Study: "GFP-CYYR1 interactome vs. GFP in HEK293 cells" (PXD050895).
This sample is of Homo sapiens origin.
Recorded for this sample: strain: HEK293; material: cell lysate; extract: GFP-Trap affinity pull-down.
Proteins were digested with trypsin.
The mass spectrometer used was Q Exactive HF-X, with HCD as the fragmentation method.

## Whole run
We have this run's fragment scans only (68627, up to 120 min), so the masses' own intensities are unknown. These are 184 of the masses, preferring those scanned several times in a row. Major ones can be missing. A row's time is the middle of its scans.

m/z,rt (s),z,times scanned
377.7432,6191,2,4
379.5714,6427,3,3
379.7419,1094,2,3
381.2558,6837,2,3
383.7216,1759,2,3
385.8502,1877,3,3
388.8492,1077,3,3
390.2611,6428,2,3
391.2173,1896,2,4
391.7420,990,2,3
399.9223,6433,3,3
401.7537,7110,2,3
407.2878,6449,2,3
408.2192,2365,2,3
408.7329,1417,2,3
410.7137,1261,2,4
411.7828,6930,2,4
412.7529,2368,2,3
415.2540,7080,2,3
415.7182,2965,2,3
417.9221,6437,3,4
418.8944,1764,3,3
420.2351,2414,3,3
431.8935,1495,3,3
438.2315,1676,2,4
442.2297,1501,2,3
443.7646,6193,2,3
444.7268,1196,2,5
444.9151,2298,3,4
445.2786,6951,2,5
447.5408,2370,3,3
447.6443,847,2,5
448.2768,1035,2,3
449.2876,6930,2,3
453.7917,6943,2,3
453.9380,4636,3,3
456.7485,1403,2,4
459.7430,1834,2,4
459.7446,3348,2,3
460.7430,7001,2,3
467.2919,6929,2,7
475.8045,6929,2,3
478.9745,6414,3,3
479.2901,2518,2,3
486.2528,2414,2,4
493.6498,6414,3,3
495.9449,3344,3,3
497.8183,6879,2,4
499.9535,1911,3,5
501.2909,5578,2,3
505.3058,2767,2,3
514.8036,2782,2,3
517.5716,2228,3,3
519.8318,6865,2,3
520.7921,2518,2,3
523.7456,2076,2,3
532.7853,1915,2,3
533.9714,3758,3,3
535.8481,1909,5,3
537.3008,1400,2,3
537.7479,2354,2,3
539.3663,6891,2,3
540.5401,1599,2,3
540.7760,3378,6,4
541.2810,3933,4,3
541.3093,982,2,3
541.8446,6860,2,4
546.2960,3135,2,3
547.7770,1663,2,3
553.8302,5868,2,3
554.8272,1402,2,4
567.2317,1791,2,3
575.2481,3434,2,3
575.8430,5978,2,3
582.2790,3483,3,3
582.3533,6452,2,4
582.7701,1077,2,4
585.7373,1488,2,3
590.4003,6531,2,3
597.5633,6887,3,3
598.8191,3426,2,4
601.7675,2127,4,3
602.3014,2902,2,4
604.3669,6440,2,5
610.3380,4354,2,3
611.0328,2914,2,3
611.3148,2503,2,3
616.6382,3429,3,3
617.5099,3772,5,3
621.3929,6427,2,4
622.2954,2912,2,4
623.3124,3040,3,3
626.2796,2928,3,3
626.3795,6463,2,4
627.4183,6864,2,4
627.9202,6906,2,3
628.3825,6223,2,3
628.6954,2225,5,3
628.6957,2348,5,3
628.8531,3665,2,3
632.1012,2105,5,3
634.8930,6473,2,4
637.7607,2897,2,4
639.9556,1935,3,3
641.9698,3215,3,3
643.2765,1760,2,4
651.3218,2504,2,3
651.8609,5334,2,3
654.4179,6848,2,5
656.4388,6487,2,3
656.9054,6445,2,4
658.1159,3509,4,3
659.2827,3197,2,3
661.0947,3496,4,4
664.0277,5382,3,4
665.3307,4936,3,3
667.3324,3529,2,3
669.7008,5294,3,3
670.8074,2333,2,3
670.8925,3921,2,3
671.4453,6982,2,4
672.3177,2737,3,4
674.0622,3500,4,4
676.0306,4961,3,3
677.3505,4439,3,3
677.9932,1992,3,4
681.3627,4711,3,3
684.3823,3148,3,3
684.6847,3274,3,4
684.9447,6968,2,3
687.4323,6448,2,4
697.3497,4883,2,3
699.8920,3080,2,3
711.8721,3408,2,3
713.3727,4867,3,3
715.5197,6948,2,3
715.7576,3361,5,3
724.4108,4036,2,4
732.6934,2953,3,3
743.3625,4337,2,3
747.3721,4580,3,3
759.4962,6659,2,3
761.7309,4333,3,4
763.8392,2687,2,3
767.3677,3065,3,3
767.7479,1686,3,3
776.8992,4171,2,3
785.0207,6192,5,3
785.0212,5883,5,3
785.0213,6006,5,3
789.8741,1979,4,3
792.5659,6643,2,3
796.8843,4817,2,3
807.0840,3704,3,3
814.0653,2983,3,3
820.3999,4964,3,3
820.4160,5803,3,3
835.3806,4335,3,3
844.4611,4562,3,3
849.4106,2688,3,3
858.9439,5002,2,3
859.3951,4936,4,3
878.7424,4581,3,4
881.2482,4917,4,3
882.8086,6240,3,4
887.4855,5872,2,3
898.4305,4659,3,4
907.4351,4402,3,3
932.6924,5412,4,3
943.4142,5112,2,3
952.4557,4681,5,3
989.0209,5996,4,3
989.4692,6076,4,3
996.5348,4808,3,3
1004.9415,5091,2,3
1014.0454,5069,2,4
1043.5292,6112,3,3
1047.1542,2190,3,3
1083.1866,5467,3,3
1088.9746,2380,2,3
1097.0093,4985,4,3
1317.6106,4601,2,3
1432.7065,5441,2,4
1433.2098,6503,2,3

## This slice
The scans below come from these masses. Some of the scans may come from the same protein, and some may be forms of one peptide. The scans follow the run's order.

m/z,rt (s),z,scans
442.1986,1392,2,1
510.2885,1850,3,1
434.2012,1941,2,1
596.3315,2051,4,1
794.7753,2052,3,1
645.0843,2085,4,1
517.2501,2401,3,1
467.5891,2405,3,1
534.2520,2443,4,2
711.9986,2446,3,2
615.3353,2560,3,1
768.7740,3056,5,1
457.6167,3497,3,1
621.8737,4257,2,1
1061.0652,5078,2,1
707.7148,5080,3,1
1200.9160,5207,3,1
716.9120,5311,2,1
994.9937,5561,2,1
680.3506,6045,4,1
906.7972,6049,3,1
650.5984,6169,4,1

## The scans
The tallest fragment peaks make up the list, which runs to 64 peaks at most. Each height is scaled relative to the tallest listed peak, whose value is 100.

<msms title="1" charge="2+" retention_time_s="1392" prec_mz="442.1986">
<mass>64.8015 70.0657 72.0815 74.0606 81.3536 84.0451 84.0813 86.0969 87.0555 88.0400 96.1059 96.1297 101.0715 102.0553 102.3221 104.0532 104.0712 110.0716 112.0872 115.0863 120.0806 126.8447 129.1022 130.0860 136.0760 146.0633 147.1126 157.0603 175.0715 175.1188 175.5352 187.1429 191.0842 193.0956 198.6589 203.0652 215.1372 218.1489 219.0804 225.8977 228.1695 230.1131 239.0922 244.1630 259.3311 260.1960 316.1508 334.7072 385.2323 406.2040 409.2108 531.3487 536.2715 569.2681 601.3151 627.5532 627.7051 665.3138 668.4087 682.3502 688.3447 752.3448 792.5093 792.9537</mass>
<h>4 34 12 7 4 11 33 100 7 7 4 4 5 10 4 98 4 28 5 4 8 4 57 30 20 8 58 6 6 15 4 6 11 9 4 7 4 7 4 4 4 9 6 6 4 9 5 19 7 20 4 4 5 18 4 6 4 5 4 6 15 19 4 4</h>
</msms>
Putative peptide: MSEM(ox)ELK
Confidence: 0.98
Source protein: Protein PRRC2C (PRRC2C, Q9Y520)
Assignments: Imm-L/I = 86.0969, Imm-M = 104.0532, y1 = 147.1126, y1-H2O = 129.1022, Imm-K-NH3 = 84.0813, y1-NH3 = 130.0860, y6 = 752.3448, y6-CH4SO = 688.3447, Imm-E-H2O = 84.0451, a2 = 191.0842, Imm-E = 102.0553, y2 = 260.1960, y5 = 665.3138, y4 = 536.2715, b2 = 219.0804, y5-CH4SO = 601.3151

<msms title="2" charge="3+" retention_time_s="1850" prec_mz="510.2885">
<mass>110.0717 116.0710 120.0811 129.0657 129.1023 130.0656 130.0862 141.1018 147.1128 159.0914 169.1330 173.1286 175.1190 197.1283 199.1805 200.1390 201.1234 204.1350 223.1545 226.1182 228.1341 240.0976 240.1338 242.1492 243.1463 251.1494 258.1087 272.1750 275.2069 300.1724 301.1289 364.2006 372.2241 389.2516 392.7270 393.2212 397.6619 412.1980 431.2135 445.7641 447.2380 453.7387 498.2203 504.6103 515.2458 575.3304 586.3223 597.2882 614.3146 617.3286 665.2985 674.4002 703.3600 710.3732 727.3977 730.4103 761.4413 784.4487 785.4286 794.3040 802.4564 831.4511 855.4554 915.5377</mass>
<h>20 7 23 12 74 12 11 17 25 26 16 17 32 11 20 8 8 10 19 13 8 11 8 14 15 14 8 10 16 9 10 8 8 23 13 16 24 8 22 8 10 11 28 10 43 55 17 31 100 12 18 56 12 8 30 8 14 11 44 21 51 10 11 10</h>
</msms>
Putative peptide: KEEQVIQVWNKK
Confidence: 0.99
Source protein: Protein PRRC2C (PRRC2C, Q9Y520)
Assignments: b5 = 614.3146, y1-H2O = 129.1023, y5 = 674.4002, y4 = 575.3304, y6 = 802.4564, y6-NH3 = 785.4286, b4 = 515.2458, b5-NH3 = 597.2882, b6 = 727.3977, b4-NH3 = 498.2203, Imm-W = 159.0914, y1 = 147.1128, y3 = 389.2516, a5 = 586.3223, y2 = 275.2069, y6-NH3++ = 393.2212, int(NK) = 243.1463, int(IQ) = 242.1492, int(EQ-H2O) = 240.0976, b7 = 855.4554, y1-NH3 = 130.0862, int(WN) = 301.1289, parent-NH3+++ = 504.6103, y7 = 915.5377, int(QV) = 228.1341, y3-NH3 = 372.2241, b2-H2O = 240.1338, b6-NH3 = 710.3732, int(EQ) = 258.1087, int(QV-CO) = 200.1390, b6++ = 364.2006

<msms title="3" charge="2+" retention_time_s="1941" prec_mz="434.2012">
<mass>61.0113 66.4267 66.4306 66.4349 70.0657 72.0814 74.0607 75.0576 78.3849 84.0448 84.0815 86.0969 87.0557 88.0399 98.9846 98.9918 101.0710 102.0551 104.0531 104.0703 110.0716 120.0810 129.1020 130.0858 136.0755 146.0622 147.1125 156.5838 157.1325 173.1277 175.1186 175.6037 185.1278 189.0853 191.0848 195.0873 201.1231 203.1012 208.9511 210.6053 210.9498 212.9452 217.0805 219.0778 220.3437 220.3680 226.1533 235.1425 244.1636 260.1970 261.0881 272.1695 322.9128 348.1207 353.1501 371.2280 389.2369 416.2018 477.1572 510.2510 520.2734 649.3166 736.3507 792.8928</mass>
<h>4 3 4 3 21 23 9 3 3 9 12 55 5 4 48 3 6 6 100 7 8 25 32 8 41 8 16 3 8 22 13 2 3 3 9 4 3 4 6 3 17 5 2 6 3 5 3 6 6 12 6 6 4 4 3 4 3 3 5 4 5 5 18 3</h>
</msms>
Relative to scan 1, this peptide measures about 15.99 Da lighter. Shared peaks include scan 1's b2, y1 and y2. Shifted by that mass: scan 1's y4 to 520.2734, y5 to 649.3166, y6 to 736.3507.
Putative peptide: MSEMELK
Confidence: 0.99
Source protein: Protein PRRC2C (PRRC2C, Q9Y520)
Assignments: Imm-M = 104.0531, Imm-L/I = 86.0969, y1-H2O = 129.1020, y6 = 736.3507, y1 = 147.1125, Imm-K-NH3 = 84.0815, y2 = 260.1970, Imm-E-H2O = 84.0448, a2 = 191.0848, y1-NH3 = 130.0858, b2 = 219.0778, Imm-E = 102.0551, y5 = 649.3166, y4 = 520.2734, b3 = 348.1207, y3-H2O = 371.2280, y3 = 389.2369

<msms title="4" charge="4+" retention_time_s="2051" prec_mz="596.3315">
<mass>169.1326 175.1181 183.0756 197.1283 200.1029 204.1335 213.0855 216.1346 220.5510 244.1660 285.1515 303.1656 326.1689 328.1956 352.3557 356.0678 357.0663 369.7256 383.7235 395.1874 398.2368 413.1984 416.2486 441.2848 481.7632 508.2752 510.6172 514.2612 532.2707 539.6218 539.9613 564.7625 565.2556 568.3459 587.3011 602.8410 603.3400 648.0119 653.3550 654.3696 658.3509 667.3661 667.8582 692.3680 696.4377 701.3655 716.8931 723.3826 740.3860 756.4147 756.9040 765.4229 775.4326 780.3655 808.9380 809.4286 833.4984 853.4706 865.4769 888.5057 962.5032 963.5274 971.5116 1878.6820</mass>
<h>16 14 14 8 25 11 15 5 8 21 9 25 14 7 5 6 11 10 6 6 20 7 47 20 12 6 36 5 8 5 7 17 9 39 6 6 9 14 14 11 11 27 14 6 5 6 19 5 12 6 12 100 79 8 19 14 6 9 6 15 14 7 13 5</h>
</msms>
Putative peptide: AQKLPDLSPVENKEHKPGPIGK
Confidence: 0.99
Source protein: Protein PRRC2C (PRRC2C, Q9Y520)
Assignments: y14++ = 765.4229, y6 = 568.3459, y14+++ = 510.6172, y12++ = 667.3661, b2 = 200.1029, b4 = 441.2848, y13++ = 716.8931, y15++ = 808.9380, int(PV-CO) = 169.1326, int(PD) = 213.0855, int(LPD) = 326.1689, b6 = 653.3550, y18+++ = 648.0119, y18-H2O++ = 962.5032, b2-NH3 = 183.0756, y18++ = 971.5116, y14-NH3++ = 756.9040, y2 = 204.1335, y12-H2O++ = 658.3509, b8 = 853.4706, y11++ iso1 = 603.3400, int(PV) = 197.1283, int(PDLS) = 413.1984, y15+++ iso1 = 539.9613, b3 = 328.1956, y11++ = 602.8410, b7++ = 383.7235, y8 = 833.4984, y14-H2O++ = 756.4147, y16++ = 865.4769, y7 = 696.4377, y15+++ = 539.6218

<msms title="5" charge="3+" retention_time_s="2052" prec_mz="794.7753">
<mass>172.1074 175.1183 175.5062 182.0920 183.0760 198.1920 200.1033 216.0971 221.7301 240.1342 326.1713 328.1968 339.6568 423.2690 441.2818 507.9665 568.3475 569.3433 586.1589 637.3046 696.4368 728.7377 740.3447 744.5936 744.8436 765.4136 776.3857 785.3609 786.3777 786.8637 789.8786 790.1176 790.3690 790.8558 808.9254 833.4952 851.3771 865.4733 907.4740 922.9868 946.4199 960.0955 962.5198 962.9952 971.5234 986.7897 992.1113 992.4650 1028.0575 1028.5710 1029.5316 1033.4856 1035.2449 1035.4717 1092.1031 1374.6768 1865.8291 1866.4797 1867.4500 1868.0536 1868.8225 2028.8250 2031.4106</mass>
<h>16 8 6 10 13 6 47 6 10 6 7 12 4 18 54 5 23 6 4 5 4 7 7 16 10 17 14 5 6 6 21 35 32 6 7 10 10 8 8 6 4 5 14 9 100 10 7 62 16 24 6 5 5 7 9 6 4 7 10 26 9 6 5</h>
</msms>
Same neutral mass as scan 4, in a different charge state and at about the same time. Recurring here: that scan's b4, y6, y7, y8, y14++, y15++, y16++ and y18++.
Putative peptide: AQKLPDLSPVENKEHKPGPIGK
Confidence: 0.90
Source protein: Protein PRRC2C (PRRC2C, Q9Y520)
Assignments: y18++ = 971.5234, b4 = 441.2818, b2 = 200.1033, y6 = 568.3475, b4-H2O = 423.2690, y14++ = 765.4136, y19++ = 1028.0575, a2 = 172.1074, y18-H2O++ = 962.5198, b2-NH3 = 183.0760, b3 = 328.1968, b2-H2O = 182.0920, y8 = 833.4952, y18-NH3++ = 962.9952, y20++ = 1092.1031, y16++ = 865.4733, int(LPD) = 326.1713, y15++ = 808.9254, y17++ = 922.9868, y7 = 696.4368

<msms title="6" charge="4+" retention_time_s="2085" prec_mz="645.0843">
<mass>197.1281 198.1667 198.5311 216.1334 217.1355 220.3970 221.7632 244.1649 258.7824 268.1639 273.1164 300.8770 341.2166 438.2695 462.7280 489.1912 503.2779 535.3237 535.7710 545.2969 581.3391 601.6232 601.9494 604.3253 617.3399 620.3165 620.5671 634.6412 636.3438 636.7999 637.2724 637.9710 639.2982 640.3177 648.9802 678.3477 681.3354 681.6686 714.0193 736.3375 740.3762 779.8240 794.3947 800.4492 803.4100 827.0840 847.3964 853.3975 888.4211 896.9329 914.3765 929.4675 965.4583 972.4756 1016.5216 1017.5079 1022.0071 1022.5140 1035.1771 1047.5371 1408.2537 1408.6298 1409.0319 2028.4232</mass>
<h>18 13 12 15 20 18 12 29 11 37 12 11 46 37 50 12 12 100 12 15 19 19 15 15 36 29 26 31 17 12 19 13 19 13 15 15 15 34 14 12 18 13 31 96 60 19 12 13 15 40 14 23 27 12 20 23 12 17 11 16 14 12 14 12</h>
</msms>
Putative peptide: VPYGKGPSFNQERGTSSHLPPPPK
Confidence: 0.90
Source protein: Protein PRRC2C (PRRC2C, Q9Y520)
Assignments: y5 = 535.3237, y3 = 341.2166, b17++ = 896.9329, y5++ = 268.1639, y4 = 438.2695, b19+++ = 681.6686, y22+++ = 794.3947, y2 = 244.1649, y23++++ = 620.3165, b18++ = 965.4583, y23++++ iso1 = 620.5671, b2 = 197.1281, b19++ iso1 = 1022.5140, b10 = 1047.5371, y19+++ = 678.3477, b17-NH3++ = 888.4211, b20+++ = 714.0193, b19++ = 1022.0071

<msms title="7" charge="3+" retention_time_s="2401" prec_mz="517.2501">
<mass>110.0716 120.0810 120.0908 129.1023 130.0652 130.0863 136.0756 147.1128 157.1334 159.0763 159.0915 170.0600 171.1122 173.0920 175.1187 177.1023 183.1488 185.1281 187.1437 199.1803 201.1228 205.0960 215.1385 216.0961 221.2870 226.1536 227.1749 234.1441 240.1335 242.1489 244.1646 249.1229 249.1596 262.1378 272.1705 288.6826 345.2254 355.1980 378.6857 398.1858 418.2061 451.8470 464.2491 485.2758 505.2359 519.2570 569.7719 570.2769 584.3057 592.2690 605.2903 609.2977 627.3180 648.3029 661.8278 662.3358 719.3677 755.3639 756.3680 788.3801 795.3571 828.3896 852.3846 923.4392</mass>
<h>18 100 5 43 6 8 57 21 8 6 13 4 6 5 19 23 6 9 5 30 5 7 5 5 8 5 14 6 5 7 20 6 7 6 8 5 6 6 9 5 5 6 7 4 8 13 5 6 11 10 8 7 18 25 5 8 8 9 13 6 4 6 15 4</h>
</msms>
Putative peptide: KTFSYAGFEM(ox)QPK
Confidence: 0.99
Source protein: T-complex protein 1 subunit eta (CCT7, Q99832)
Assignments: Imm-F = 120.0810, Imm-Y = 136.0756, y1-H2O = 129.1023, y5 = 648.3029, int(GF-CO) = 177.1023, y1 = 147.1128, y2 = 244.1646, b5 = 627.3180, y7 = 852.3846, y4 = 519.2570, y5-CH4SO = 584.3057, b7 = 755.3639, y1-NH3 = 130.0863, b4 = 464.2491, b5-H2O = 609.2977, int(GF) = 205.0960, int(TF) = 249.1229, y3-NH3 = 355.1980, y6++ = 398.1858, y2-H2O = 226.1536, y8 = 923.4392, y6 = 795.3571

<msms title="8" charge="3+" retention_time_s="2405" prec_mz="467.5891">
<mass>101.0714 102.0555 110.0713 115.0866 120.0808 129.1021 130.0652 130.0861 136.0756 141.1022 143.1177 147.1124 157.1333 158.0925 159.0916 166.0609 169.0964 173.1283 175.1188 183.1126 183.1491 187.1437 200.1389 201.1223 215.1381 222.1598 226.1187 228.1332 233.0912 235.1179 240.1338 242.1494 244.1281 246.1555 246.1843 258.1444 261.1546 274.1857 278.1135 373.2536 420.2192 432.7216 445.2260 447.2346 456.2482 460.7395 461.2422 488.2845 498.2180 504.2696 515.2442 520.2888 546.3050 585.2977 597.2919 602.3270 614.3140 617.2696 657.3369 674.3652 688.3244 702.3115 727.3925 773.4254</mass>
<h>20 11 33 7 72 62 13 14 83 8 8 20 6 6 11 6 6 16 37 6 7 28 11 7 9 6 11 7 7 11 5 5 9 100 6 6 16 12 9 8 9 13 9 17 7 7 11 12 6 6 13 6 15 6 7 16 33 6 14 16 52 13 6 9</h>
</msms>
Compared with scan 2, this peptide measures about 128.10 Da lighter. Shared peaks include that scan's b4, b5, b6 and y1. Moved by the same mass: scan 2's y3 to 261.1546 (y2 here), y4 to 447.2346 (y3 here), y5 to 546.3050 (y4 here), y6 to 674.3652 (y5 here).
Putative peptide: KEEQVIQVWNK
Confidence: 0.99
Source protein: Protein PRRC2C (PRRC2C, Q9Y520)
Assignments: y1-H2O = 129.1021, b5 = 614.3140, y1 = 147.1124, Imm-Q = 101.0714, y3 = 447.2346, y2 = 261.1546, y5 = 674.3652, y4 = 546.3050, y5-NH3 = 657.3369, y1-NH3 = 130.0861, b4 = 515.2442, Imm-E = 102.0555, Imm-W = 159.0916, y2-NH3 = 244.1281, b5-NH3 = 597.2919, b2 = 258.1444, b4-NH3 = 498.2180, b6 = 727.3925, b2-H2O = 240.1338

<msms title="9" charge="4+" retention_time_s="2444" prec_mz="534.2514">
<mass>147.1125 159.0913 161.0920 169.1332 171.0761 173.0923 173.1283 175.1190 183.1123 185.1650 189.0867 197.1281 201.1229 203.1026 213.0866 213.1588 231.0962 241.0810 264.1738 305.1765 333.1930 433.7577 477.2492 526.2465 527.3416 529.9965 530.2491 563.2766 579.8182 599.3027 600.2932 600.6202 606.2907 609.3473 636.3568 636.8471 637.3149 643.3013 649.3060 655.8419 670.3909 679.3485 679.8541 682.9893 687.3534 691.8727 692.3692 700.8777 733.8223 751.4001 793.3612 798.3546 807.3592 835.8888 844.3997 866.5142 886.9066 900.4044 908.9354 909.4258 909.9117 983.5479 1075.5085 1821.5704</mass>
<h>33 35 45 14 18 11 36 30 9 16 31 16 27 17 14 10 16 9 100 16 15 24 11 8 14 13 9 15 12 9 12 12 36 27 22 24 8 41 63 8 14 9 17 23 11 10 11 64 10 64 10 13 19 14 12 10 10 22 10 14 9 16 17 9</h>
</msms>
Putative peptide: STEEEEERLEREHFWK
Confidence: 0.90
Source protein: Carnosine N-methyltransferase (CARNMT1, Q8N4J0)
Assignments: y14+++ = 649.3060, a2 = 161.0920, y13+++ = 606.2907, Imm-W = 159.0913, y1 = 147.1125, b2 = 189.0867, y15+++ = 682.9893, b2-H2O = 171.0761, y2 = 333.1930, y12+++ = 563.2766, parent-NH3++++ = 529.9965, y4-NH3 = 600.2932, y10+++ = 477.2492, y13++ = 908.9354, parent-NH3++++ iso1 = 530.2491

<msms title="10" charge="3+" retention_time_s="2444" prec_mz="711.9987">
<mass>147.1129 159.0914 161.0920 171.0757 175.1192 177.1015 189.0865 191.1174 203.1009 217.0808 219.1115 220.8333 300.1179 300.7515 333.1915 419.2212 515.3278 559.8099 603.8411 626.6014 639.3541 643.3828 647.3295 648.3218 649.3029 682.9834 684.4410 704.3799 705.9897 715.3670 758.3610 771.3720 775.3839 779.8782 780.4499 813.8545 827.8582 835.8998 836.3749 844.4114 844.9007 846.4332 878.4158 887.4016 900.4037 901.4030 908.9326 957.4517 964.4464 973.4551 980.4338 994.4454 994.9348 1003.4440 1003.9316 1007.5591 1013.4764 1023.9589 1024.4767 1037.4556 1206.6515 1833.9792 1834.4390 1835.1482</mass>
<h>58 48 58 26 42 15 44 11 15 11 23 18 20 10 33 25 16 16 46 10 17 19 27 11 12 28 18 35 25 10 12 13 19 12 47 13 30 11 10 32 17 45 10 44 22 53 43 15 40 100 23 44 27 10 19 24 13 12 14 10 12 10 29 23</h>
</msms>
Same neutral mass as scan 9, at another charge and at about the same time. Recurring here: that scan's b2, y1, y2, y13++, y14+++ and y15+++.
Putative peptide: STEEEEERLEREHFWK
Confidence: 0.99
Source protein: Carnosine N-methyltransferase (CARNMT1, Q8N4J0)
Assignments: y14++ = 973.4551, y1 = 147.1129, a2 = 161.0920, b14++ = 901.4030, Imm-W = 159.0914, b15++ = 994.4454, b2 = 189.0865, y13++ = 908.9326, y14-H2O++ = 964.4464, y2 = 333.1915, y12++ = 844.4114, b13++ = 827.8582, y15+++ = 682.9834, b2-H2O = 171.0757, parent-H2O+++ = 705.9897, b3-H2O = 300.1179, y11-NH3++ = 771.3720, y14+++ = 649.3029, y12-NH3++ = 835.8998, y10++ = 715.3670

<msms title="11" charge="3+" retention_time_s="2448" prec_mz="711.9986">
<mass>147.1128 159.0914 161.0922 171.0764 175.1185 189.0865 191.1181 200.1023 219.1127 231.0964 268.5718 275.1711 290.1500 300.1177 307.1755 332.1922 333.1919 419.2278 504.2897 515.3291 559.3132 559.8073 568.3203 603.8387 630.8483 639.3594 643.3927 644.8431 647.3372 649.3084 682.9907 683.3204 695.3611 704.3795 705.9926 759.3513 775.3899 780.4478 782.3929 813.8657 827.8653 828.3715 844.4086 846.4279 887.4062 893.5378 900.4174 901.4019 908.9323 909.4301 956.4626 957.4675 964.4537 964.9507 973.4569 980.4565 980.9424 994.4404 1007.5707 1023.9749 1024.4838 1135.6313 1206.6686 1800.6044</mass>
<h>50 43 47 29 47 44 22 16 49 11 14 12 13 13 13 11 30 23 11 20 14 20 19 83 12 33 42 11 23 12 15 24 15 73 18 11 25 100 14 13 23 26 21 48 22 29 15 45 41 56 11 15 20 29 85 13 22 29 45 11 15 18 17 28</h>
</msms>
The same precursor as scan 10 and at about the same time. Shared peaks include that scan's b15++, y1, y2, y12++, y13++, y14++, y14+++ and y15+++.
Putative peptide: STEEEEERLEREHFWK
Confidence: 0.99
Source protein: Carnosine N-methyltransferase (CARNMT1, Q8N4J0)
Assignments: y14++ = 973.4569, y13++ iso1 = 909.4301, y1 = 147.1128, a2 = 161.0922, b14++ = 901.4019, b2 = 189.0865, Imm-W = 159.0914, y13++ = 908.9323, y2 = 333.1919, b15++ = 994.4404, b2-H2O = 171.0764, y14-NH3++ = 964.9507, b13++ iso1 = 828.3715, y15+++ iso1 = 683.3204, b13++ = 827.8653, y12++ = 844.4086, y14-H2O++ = 964.4537, parent-H2O+++ = 705.9926, y15++ iso1 = 1024.4838, y15+++ = 682.9907, y13-NH3++ = 900.4174, b3-H2O = 300.1177, y14+++ = 649.3084, y15++ = 1023.9749
Probable co-eluting peptide: FAAQNLHQNLIR (2+, m/z 712.89): y1 = 175.1185, b2 = 219.1127, b3 = 290.1500, y4 = 515.3291, y6 = 780.4478, b7 = 782.3929, y8 = 1007.5707, y9 = 1135.6313, y10 = 1206.6686

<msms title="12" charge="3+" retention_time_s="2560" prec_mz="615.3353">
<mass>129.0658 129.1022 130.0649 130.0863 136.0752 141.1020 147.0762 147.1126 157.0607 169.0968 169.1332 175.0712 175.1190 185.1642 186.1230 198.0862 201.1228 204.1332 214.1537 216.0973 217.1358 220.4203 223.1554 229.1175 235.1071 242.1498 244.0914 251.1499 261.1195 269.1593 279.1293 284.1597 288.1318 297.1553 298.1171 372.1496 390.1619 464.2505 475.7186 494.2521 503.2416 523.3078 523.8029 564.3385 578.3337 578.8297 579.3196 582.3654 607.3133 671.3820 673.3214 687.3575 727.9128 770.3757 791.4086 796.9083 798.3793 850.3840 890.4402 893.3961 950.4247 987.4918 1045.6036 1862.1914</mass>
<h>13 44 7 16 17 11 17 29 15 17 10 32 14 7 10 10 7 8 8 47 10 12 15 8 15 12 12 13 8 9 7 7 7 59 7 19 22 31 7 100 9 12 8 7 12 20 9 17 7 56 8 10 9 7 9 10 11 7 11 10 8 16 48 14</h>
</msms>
Putative peptide: SSSQIPAQPSVAKVPYGK
Confidence: 0.90
Source protein: Protein PRRC2C (PRRC2C, Q9Y520)
Assignments: int(PAQ) = 297.1553, y13++ = 671.3820, y10 = 1045.6036, y1-H2O = 129.1022, b2 = 175.0712, y4 = 464.2505, y1 = 147.1126, b4 = 390.1619, y11-NH3++ = 578.8297, b4-H2O = 372.1496, Imm-Y = 136.0752, a2 = 147.0762, y1-NH3 = 130.0863, b2-H2O = 157.0607, y11-H2O++ = 578.3337, y10++ = 523.3078, b3-H2O = 244.0914, y2-H2O = 186.1230, b5 = 503.2416, y14++ = 727.9128, y2 = 204.1332, int(PSV) = 284.1597

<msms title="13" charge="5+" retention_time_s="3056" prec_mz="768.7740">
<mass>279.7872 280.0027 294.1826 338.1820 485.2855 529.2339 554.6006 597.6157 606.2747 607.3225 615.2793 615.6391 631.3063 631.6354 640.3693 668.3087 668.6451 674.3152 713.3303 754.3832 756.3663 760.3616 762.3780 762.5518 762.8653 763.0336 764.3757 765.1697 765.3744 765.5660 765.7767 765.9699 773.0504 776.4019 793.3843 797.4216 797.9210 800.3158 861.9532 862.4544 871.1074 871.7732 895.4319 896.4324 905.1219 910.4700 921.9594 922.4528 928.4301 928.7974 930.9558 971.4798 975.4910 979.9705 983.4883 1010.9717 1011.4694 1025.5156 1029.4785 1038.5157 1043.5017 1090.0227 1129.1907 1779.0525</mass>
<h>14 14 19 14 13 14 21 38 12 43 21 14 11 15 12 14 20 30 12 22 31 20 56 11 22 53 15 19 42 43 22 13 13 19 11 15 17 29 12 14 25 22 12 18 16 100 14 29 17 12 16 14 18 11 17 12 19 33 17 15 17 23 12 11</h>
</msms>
Putative peptide: (pyro)-QDSNRSEKEATPVVHETEPESGSQPRPAVLSGYFK
Confidence: 0.90
Source protein: Protein PRRC2C (PRRC2C, Q9Y520)
Assignments: y17++ = 910.4700, y17+++ = 607.3225, parent-NH3^5 = 765.3744, b16+++ = 597.6157, y19++ = 1025.5156, b18+++ = 674.3152, b7 = 800.3158, y24+++ = 871.1074, y20++ = 1090.0227, b14++ = 762.8653, b15+++ = 554.6006, b11++ = 615.2793, y2 = 294.1826, b18++ iso1 = 1011.4694, parent-H2O^5 = 765.1697, y15++ iso1 = 797.9210, b8 = 928.4301, y15++ = 797.4216, b17+++ iso1 = 631.6354, b9++ = 529.2339, y27+++ = 971.4798, y16++ iso1 = 862.4544, b13++ = 713.3303, y16++ = 861.9532, b11-H2O++ = 606.2747, b18++ = 1010.9717, b17+++ = 631.3063

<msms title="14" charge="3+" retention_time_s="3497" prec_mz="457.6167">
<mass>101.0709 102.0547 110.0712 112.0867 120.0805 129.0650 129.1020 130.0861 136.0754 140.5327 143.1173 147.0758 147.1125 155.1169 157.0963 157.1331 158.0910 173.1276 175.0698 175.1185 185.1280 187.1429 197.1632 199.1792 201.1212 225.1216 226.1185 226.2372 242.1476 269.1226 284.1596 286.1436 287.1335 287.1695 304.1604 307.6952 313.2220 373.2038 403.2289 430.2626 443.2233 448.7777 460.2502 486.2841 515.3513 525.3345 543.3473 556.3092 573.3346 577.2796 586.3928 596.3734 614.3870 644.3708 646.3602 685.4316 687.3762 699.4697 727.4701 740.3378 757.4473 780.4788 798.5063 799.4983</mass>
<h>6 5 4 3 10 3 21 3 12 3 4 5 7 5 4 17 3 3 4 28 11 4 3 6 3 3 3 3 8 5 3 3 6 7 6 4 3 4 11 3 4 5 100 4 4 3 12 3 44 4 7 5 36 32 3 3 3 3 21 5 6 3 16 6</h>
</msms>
Putative peptide: KLSTIALALGVER
Confidence: 0.99
Source protein: Serine/threonine-protein phosphatase 2A 65 kDa regulatory subunit A alpha isoform (PPP2R1A, P30153) (or a close relative)
Assignments: y4 = 460.2502, y5 = 573.3346, b6 = 614.3870, y6 = 644.3708, y1 = 175.1185, b7 = 727.4701, int(GV-CO) = 129.1020, int(IA-CO) = 157.1331, b8 = 798.5063, b5 = 543.3473, int(IA) = 185.1280, y3 = 403.2289, int(ALG) = 242.1476, a6 = 586.3928, y5++ = 287.1695, y2 = 304.1604, y7 = 757.4473, y2-NH3 = 287.1335, b6-H2O = 596.3734, Imm-E = 102.0547, a5 = 515.3513, int(GV) = 157.0963, y4-NH3 = 443.2233, b6++ = 307.6952, y1-NH3 = 158.0910, int(LS) = 201.1212, b4 = 430.2626, a7 = 699.4697, y5-NH3 = 556.3092, b5-H2O = 525.3345, int(LS-CO) = 173.1276, Imm-R-NH3 = 112.0867

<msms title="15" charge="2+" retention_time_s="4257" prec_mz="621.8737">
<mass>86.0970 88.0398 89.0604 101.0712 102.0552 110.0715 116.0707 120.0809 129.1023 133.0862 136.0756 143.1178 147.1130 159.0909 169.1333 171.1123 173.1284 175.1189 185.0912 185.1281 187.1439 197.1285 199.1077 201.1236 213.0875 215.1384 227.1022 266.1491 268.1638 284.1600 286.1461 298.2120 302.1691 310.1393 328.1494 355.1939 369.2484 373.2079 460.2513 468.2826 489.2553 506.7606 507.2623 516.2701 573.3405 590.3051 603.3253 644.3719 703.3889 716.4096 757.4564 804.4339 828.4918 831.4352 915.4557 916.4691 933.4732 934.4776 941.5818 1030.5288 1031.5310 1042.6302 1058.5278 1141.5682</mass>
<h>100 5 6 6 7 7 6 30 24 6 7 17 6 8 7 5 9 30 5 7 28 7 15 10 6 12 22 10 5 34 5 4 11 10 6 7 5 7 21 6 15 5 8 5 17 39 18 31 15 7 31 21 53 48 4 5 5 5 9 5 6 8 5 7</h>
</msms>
Relative to scan 14, the neutral mass is about 128.10 Da lighter. The peaks in common include scan 14's y1, y4, y5, y6 and y7. Moved by the same mass: scan 14's b4 to 302.1691 (b3 here).
Putative peptide: LSTIALALGVER
Confidence: 0.99
Source protein: Serine/threonine-protein phosphatase 2A 65 kDa regulatory subunit A alpha isoform (PPP2R1A, P30153) (or a close relative)
Assignments: Imm-L/I = 86.0970, y8 = 828.4918, b3-H2O = 284.1600, y6 = 644.3719, y7 = 757.4564, y1 = 175.1189, int(TI-CO) = 187.1439, y4 = 460.2513, y5 = 573.3405, int(LG-CO) = 143.1178, int(TI) = 215.1384, b3 = 302.1691, b2 = 201.1236, a2 = 173.1284, y9 = 941.5818, y10 = 1042.6302, Imm-E = 102.0552, int(IA) = 185.1281, int(STIA) = 373.2079, int(TI-H2O) = 197.1285, b5-H2O = 468.2826, int(LG) = 171.1123, int(IALA) = 369.2484, int(IAL) = 298.2120

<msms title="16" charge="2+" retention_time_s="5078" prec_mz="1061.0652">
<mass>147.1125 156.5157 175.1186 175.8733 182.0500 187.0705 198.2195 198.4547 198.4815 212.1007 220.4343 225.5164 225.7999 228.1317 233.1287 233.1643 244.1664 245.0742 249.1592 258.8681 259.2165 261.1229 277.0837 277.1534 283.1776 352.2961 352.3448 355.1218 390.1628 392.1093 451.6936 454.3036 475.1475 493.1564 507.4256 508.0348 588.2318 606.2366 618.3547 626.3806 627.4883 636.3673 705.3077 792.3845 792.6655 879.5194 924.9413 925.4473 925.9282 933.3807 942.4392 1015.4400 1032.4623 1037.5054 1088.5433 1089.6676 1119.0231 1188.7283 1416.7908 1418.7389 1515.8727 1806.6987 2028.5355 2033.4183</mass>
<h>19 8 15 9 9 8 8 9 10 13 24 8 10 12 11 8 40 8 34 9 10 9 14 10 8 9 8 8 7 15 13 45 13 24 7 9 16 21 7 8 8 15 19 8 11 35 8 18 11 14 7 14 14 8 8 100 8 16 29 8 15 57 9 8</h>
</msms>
Putative peptide: M(ox)EDTLVNNVPLPNTLPLPK
Confidence: 0.99
Source protein: Protein PRRC2C (PRRC2C, Q9Y520)
Assignments: y10 = 1089.6676, y4 = 454.3036, y2 = 244.1664, y8 = 879.5194, y13 = 1416.7908, b4 = 493.1564, b5 = 606.2366, b6 = 705.3077, y1 = 147.1125, y11 = 1188.7283, b5-H2O = 588.2318, y14 = 1515.8727, b3 = 392.1093, int(PLPNTL) = 636.3673, b2 = 277.0837, b9 = 1032.4623, b9-NH3 = 1015.4400, b8 = 933.3807, int(PN) = 212.1007, b4-H2O = 475.1475, int(ED) = 245.0742

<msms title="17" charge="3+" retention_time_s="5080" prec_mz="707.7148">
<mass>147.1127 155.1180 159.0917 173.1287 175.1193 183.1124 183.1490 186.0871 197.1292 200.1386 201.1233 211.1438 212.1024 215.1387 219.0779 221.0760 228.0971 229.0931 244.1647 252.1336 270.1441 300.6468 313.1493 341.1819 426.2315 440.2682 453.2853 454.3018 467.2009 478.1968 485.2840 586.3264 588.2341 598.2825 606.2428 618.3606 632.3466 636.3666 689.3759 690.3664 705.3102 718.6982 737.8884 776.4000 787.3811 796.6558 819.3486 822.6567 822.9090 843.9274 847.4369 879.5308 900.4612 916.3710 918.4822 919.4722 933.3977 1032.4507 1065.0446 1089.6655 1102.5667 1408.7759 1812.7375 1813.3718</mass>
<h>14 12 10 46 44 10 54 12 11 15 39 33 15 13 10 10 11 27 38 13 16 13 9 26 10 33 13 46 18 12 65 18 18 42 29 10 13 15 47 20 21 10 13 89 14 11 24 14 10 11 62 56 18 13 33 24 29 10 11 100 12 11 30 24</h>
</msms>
The same neutral mass as scan 16, at another charge and at about the same time. The peaks in common include scan 16's b5, b6, b8, y1, y2, y4, y8 and y10.
Putative peptide: M(ox)EDTLVNNVPLPNTLPLPK
Confidence: 0.99
Source protein: Protein PRRC2C (PRRC2C, Q9Y520)
Assignments: y10 = 1089.6655, y8 = 879.5308, y4 = 454.3018, y2 = 244.1647, y8++ = 440.2682, b5 = 606.2428, b8 = 933.3977, b7 = 819.3486, b6 = 705.3102, b5-H2O = 588.2341, int(PLPNTL) = 636.3666, y1 = 147.1127, b8-NH3 = 916.3710, int(LPNT) = 426.2315, int(PNT) = 313.1493

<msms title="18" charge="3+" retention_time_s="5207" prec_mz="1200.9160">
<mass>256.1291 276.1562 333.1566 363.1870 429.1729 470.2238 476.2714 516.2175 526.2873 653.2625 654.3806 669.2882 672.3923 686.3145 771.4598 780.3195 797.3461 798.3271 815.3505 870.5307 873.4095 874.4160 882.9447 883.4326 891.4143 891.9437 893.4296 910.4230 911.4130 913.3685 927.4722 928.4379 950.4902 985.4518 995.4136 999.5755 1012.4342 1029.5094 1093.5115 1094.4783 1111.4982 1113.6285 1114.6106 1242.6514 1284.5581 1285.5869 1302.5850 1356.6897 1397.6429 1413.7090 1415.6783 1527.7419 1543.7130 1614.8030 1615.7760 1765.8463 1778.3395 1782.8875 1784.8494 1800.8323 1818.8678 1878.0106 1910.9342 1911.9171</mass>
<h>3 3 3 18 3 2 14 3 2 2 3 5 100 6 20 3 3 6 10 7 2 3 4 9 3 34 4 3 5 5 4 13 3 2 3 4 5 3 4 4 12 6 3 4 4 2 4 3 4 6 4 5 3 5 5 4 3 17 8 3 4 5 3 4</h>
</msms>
Putative peptide: NGQESGLEIGTDTIQFGAPASNGNENEVVPVLSEK
Confidence: 0.99
Source protein: Protein PRRC2C (PRRC2C, Q9Y520)
Assignments: y6 = 672.3923, y17++ = 891.9437, y7 = 771.4598, y3 = 363.1870, y17 = 1782.8875, y4 = 476.2714, b9 = 928.4379, b8 = 815.3505, y17-NH3++ = 883.4326, y8 = 870.5307, y13 = 1413.7090, b8-NH3 = 798.3271, y10 = 1113.6285, b7 = 686.3145, y14 = 1527.7419, b9-NH3 = 911.4130, y15 = 1614.8030, b7-NH3 = 669.2882, b14 = 1415.6783, b13 = 1302.5850, b18 = 1818.8678, b14-H2O = 1397.6429, y17-NH3 = 1765.8463, y9 = 999.5755, y18++ = 927.4722, y11 = 1242.6514, y17-H2O++ = 882.9447, b13-H2O = 1284.5581, b15 = 1543.7130, y2 = 276.1562, y20++ = 1029.5094, b4 = 429.1729, y6-H2O = 654.3806, y19 = 1910.9342, int(PAS) = 256.1291, b9-H2O = 910.4230, b18-H2O = 1800.8323, b8-H2O = 797.3461, y12 = 1356.6897, int(QFG) = 333.1566, int(PVLSE) = 526.2873, b10 = 985.4518

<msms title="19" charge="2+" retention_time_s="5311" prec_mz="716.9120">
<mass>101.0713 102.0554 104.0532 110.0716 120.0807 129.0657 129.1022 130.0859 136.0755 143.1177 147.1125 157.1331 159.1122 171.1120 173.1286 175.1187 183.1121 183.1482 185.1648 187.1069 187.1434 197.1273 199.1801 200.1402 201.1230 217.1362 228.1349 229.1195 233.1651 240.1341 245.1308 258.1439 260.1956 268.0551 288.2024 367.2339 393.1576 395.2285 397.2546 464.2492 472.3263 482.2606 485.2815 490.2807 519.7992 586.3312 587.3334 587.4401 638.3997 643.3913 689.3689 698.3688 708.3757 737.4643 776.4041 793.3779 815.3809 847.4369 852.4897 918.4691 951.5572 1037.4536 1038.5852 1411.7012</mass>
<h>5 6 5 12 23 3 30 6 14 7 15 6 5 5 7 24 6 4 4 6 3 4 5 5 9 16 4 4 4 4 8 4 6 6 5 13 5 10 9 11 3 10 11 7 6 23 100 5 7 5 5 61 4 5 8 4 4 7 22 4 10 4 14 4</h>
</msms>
Putative peptide: (pyro)-QLGLSVDVLQHLK
Confidence: 0.99
Source protein: Protein YAE1 homolog (YAE1, Q9NRH1)
Assignments: y1-H2O = 129.1022, y7 = 852.4897, y1 = 147.1125, y9 = 1038.5852, a4 = 367.2339, Imm-H = 110.0716, b5-H2O = 464.2492, y8 = 951.5572, b5 = 482.2606, b4 = 395.2285, y3 = 397.2546, y5 = 638.3997, y2 = 260.1956, y9++ = 519.7992, y1-NH3 = 130.0859, y6 = 737.4643, Imm-Q = 101.0713, a2 = 197.1273, int(GLS) = 258.1439, int(GLS-H2O) = 240.1341

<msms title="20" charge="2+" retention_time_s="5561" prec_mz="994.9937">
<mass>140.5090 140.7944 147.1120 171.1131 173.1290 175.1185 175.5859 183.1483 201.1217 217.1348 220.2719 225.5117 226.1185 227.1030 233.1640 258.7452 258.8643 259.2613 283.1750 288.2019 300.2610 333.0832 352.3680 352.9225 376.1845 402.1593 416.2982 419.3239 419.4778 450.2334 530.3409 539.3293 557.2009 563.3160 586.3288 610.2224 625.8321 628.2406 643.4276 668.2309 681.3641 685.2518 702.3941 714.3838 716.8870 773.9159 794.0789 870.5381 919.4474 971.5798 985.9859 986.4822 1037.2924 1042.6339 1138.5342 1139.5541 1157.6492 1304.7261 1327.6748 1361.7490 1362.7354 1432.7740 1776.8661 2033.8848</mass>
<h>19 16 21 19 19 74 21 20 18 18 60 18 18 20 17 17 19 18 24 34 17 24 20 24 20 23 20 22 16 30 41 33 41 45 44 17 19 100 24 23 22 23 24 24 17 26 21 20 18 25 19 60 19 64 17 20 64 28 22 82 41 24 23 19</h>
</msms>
Putative peptide: (pyro)-QLCDNAGFDATNILNKLR
Confidence: 0.99
Source protein: T-complex protein 1 subunit eta (CCT7, Q99832)
Assignments: b6 = 628.2406, y12 = 1361.7490, y1 = 175.1185, y9 = 1042.6339, y10 = 1157.6492, parent-NH3++ = 986.4822, y4 = 530.3409, b5 = 557.2009, y2 = 288.2019, y11 = 1304.7261, y14++ = 773.9159, y13 = 1432.7740, int(CDN) = 333.0832, y5 = 643.4276, b7-NH3 = 668.2309, int(DATN) = 402.1593, b7 = 685.2518, y3 = 416.2982, y7 = 870.5381, parent-H2O++ = 985.9859, b6-H2O = 610.2224, y13++ = 716.8870

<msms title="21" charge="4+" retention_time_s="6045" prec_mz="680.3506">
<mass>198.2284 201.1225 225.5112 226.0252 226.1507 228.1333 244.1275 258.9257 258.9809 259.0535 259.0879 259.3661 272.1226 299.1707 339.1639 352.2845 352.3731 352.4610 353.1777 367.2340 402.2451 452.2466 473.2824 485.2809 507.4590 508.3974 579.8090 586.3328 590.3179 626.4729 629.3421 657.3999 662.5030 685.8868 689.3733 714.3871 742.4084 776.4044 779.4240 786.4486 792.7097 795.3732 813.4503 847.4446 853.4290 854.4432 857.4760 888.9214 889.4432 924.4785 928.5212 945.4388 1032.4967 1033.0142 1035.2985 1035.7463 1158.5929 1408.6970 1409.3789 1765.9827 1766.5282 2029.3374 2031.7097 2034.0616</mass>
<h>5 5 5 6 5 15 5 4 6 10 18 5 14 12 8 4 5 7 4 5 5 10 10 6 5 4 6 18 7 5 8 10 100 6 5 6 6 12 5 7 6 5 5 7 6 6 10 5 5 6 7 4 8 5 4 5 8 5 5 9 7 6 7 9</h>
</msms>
Putative peptide: INALTAASEAAC(cys)LIVSVDETIKNPR
Confidence: 0.40
Other possibilities: anything else 0.60
Source protein: T-complex protein 1 subunit eta (CCT7, Q99832), if the peptide is right
Assignments: b2 = 228.1333, b3 = 299.1707, y7 = 857.4760, y18++ = 1032.4967, y10 = 1158.5929, y11++ = 629.3421, b8 = 742.4084, y14++ = 853.4290, y10++ = 579.8090, y12++ = 685.8868, y16++ = 924.4785

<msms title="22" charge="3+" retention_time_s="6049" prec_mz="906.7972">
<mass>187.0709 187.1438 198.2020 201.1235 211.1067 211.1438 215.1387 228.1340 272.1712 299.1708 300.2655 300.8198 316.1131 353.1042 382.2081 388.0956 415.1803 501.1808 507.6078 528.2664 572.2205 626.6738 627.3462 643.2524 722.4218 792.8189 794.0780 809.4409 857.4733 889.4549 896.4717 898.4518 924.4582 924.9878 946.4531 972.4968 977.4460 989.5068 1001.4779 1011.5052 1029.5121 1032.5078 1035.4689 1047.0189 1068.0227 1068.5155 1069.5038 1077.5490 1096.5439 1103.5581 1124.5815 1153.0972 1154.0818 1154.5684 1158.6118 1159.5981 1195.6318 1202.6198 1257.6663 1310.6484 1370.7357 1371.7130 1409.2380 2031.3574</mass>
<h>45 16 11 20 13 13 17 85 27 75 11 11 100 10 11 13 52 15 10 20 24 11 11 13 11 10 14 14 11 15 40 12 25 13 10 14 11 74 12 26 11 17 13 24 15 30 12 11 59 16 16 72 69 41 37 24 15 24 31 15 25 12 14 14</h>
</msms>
Putative peptide: INALTAASEAAC(cys)LIVSVDETIKNPR
Confidence: 0.80
Other possibilities: anything else 0.20
Source protein: T-complex protein 1 subunit eta (CCT7, Q99832), if the peptide is right
Assignments: b2 = 228.1340, b3 = 299.1708, y21++ = 1154.0818, y10 = 1158.6118, y11 = 1257.6663, y19++ iso1 = 1068.5155, y2 = 272.1712, y16++ = 924.4582, y18++ = 1032.5078, y20++ = 1103.5581, y19++ = 1068.0227, y8 = 972.4968, b2-NH3 = 211.1067, y7 = 857.4733

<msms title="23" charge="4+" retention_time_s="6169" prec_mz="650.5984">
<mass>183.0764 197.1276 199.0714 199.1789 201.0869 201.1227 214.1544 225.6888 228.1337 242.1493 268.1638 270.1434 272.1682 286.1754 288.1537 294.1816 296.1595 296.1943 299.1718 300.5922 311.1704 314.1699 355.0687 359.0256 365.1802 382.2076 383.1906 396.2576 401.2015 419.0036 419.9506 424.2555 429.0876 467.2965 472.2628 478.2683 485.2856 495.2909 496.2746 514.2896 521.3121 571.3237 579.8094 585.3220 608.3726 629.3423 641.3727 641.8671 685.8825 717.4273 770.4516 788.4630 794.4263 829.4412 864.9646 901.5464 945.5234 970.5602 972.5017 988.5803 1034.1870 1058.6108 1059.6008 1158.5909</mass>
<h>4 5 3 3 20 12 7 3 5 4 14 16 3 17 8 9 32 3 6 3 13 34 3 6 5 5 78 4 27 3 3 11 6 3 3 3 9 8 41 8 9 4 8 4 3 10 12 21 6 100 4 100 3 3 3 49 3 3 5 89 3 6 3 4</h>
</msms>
Putative peptide: INALTAASEAACLIVSVDETIKNPR
Confidence: 0.90
Source protein: T-complex protein 1 subunit eta (CCT7, Q99832)
Assignments: b5-NH3 = 496.2746, y11++ = 629.3423, y10++ = 579.8094, y13+++ = 495.2909, y12++ = 685.8825, b3 = 299.1718, b2 = 228.1337, y8 = 972.5017, y10 = 1158.5909, y16++ = 864.9646, y2 = 272.1682, y15++ = 829.4412

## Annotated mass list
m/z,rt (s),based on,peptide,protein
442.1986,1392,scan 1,MSEM(ox)ELK,PRRC2C
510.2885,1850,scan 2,KEEQVIQVWNKK,PRRC2C
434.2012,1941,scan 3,MSEMELK,PRRC2C
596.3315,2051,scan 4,AQKLPDLSPVENKEHKPGPIGK,PRRC2C
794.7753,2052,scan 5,AQKLPDLSPVENKEHKPGPIGK,PRRC2C
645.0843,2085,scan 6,VPYGKGPSFNQERGTSSHLPPPPK,PRRC2C
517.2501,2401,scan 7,KTFSYAGFEM(ox)QPK,CCT7
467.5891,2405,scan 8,KEEQVIQVWNK,PRRC2C
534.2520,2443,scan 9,STEEEEERLEREHFWK,CARNMT1
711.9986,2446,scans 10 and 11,STEEEEERLEREHFWK,CARNMT1
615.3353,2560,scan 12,SSSQIPAQPSVAKVPYGK,PRRC2C
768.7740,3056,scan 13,(pyro)-QDSNRSEKEATPVVHETEPESGSQPRPAVLSGYFK,PRRC2C
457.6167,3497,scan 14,KLSTIALALGVER,PPP2R1A (or a close relative)
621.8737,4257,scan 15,LSTIALALGVER,PPP2R1A (or a close relative)
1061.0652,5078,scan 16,M(ox)EDTLVNNVPLPNTLPLPK,PRRC2C
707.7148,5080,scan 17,M(ox)EDTLVNNVPLPNTLPLPK,PRRC2C
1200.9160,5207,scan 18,NGQESGLEIGTDTIQFGAPASNGNENEVVPVLSEK,PRRC2C
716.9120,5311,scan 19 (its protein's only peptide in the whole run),(pyro)-QLGLSVDVLQHLK,YAE1 (rests on one peptide)
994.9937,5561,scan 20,(pyro)-QLCDNAGFDATNILNKLR,CCT7
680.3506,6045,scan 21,INALTAASEAAC(cys)LIVSVDETIKNPR (only a guess),"CCT7, if the peptide is right"
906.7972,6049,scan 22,INALTAASEAAC(cys)LIVSVDETIKNPR (uncertain),"CCT7, if the peptide is right"
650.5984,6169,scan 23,INALTAASEAACLIVSVDETIKNPR,CCT7

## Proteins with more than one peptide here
- Scans 1, 2, 3, 4, 5, 6, 8, 12, 13, 16, 17 and 18: 9 peptides of Protein PRRC2C (PRRC2C, Q9Y520). These scans cover residues 375-411, 631-665, 1701-1712, 2041-2075, 2098-2119, 2208-2226 and 2655-2661 of its 2896 residues.
- Scans 7, 20 and 23: 3 peptides of T-complex protein 1 subunit eta (CCT7, Q99832). These scans cover residues 218-230, 448-465 and 500-524 of its 543 residues. Scans 21 and 22 may belong here too.
- Scans 14 and 15: 2 peptides of Serine/threonine-protein phosphatase 2A 65 kDa regulatory subunit A alpha isoform (PPP2R1A, P30153). These scans cover residues 34-46 of its 589 residues. Each could also come from a close relative.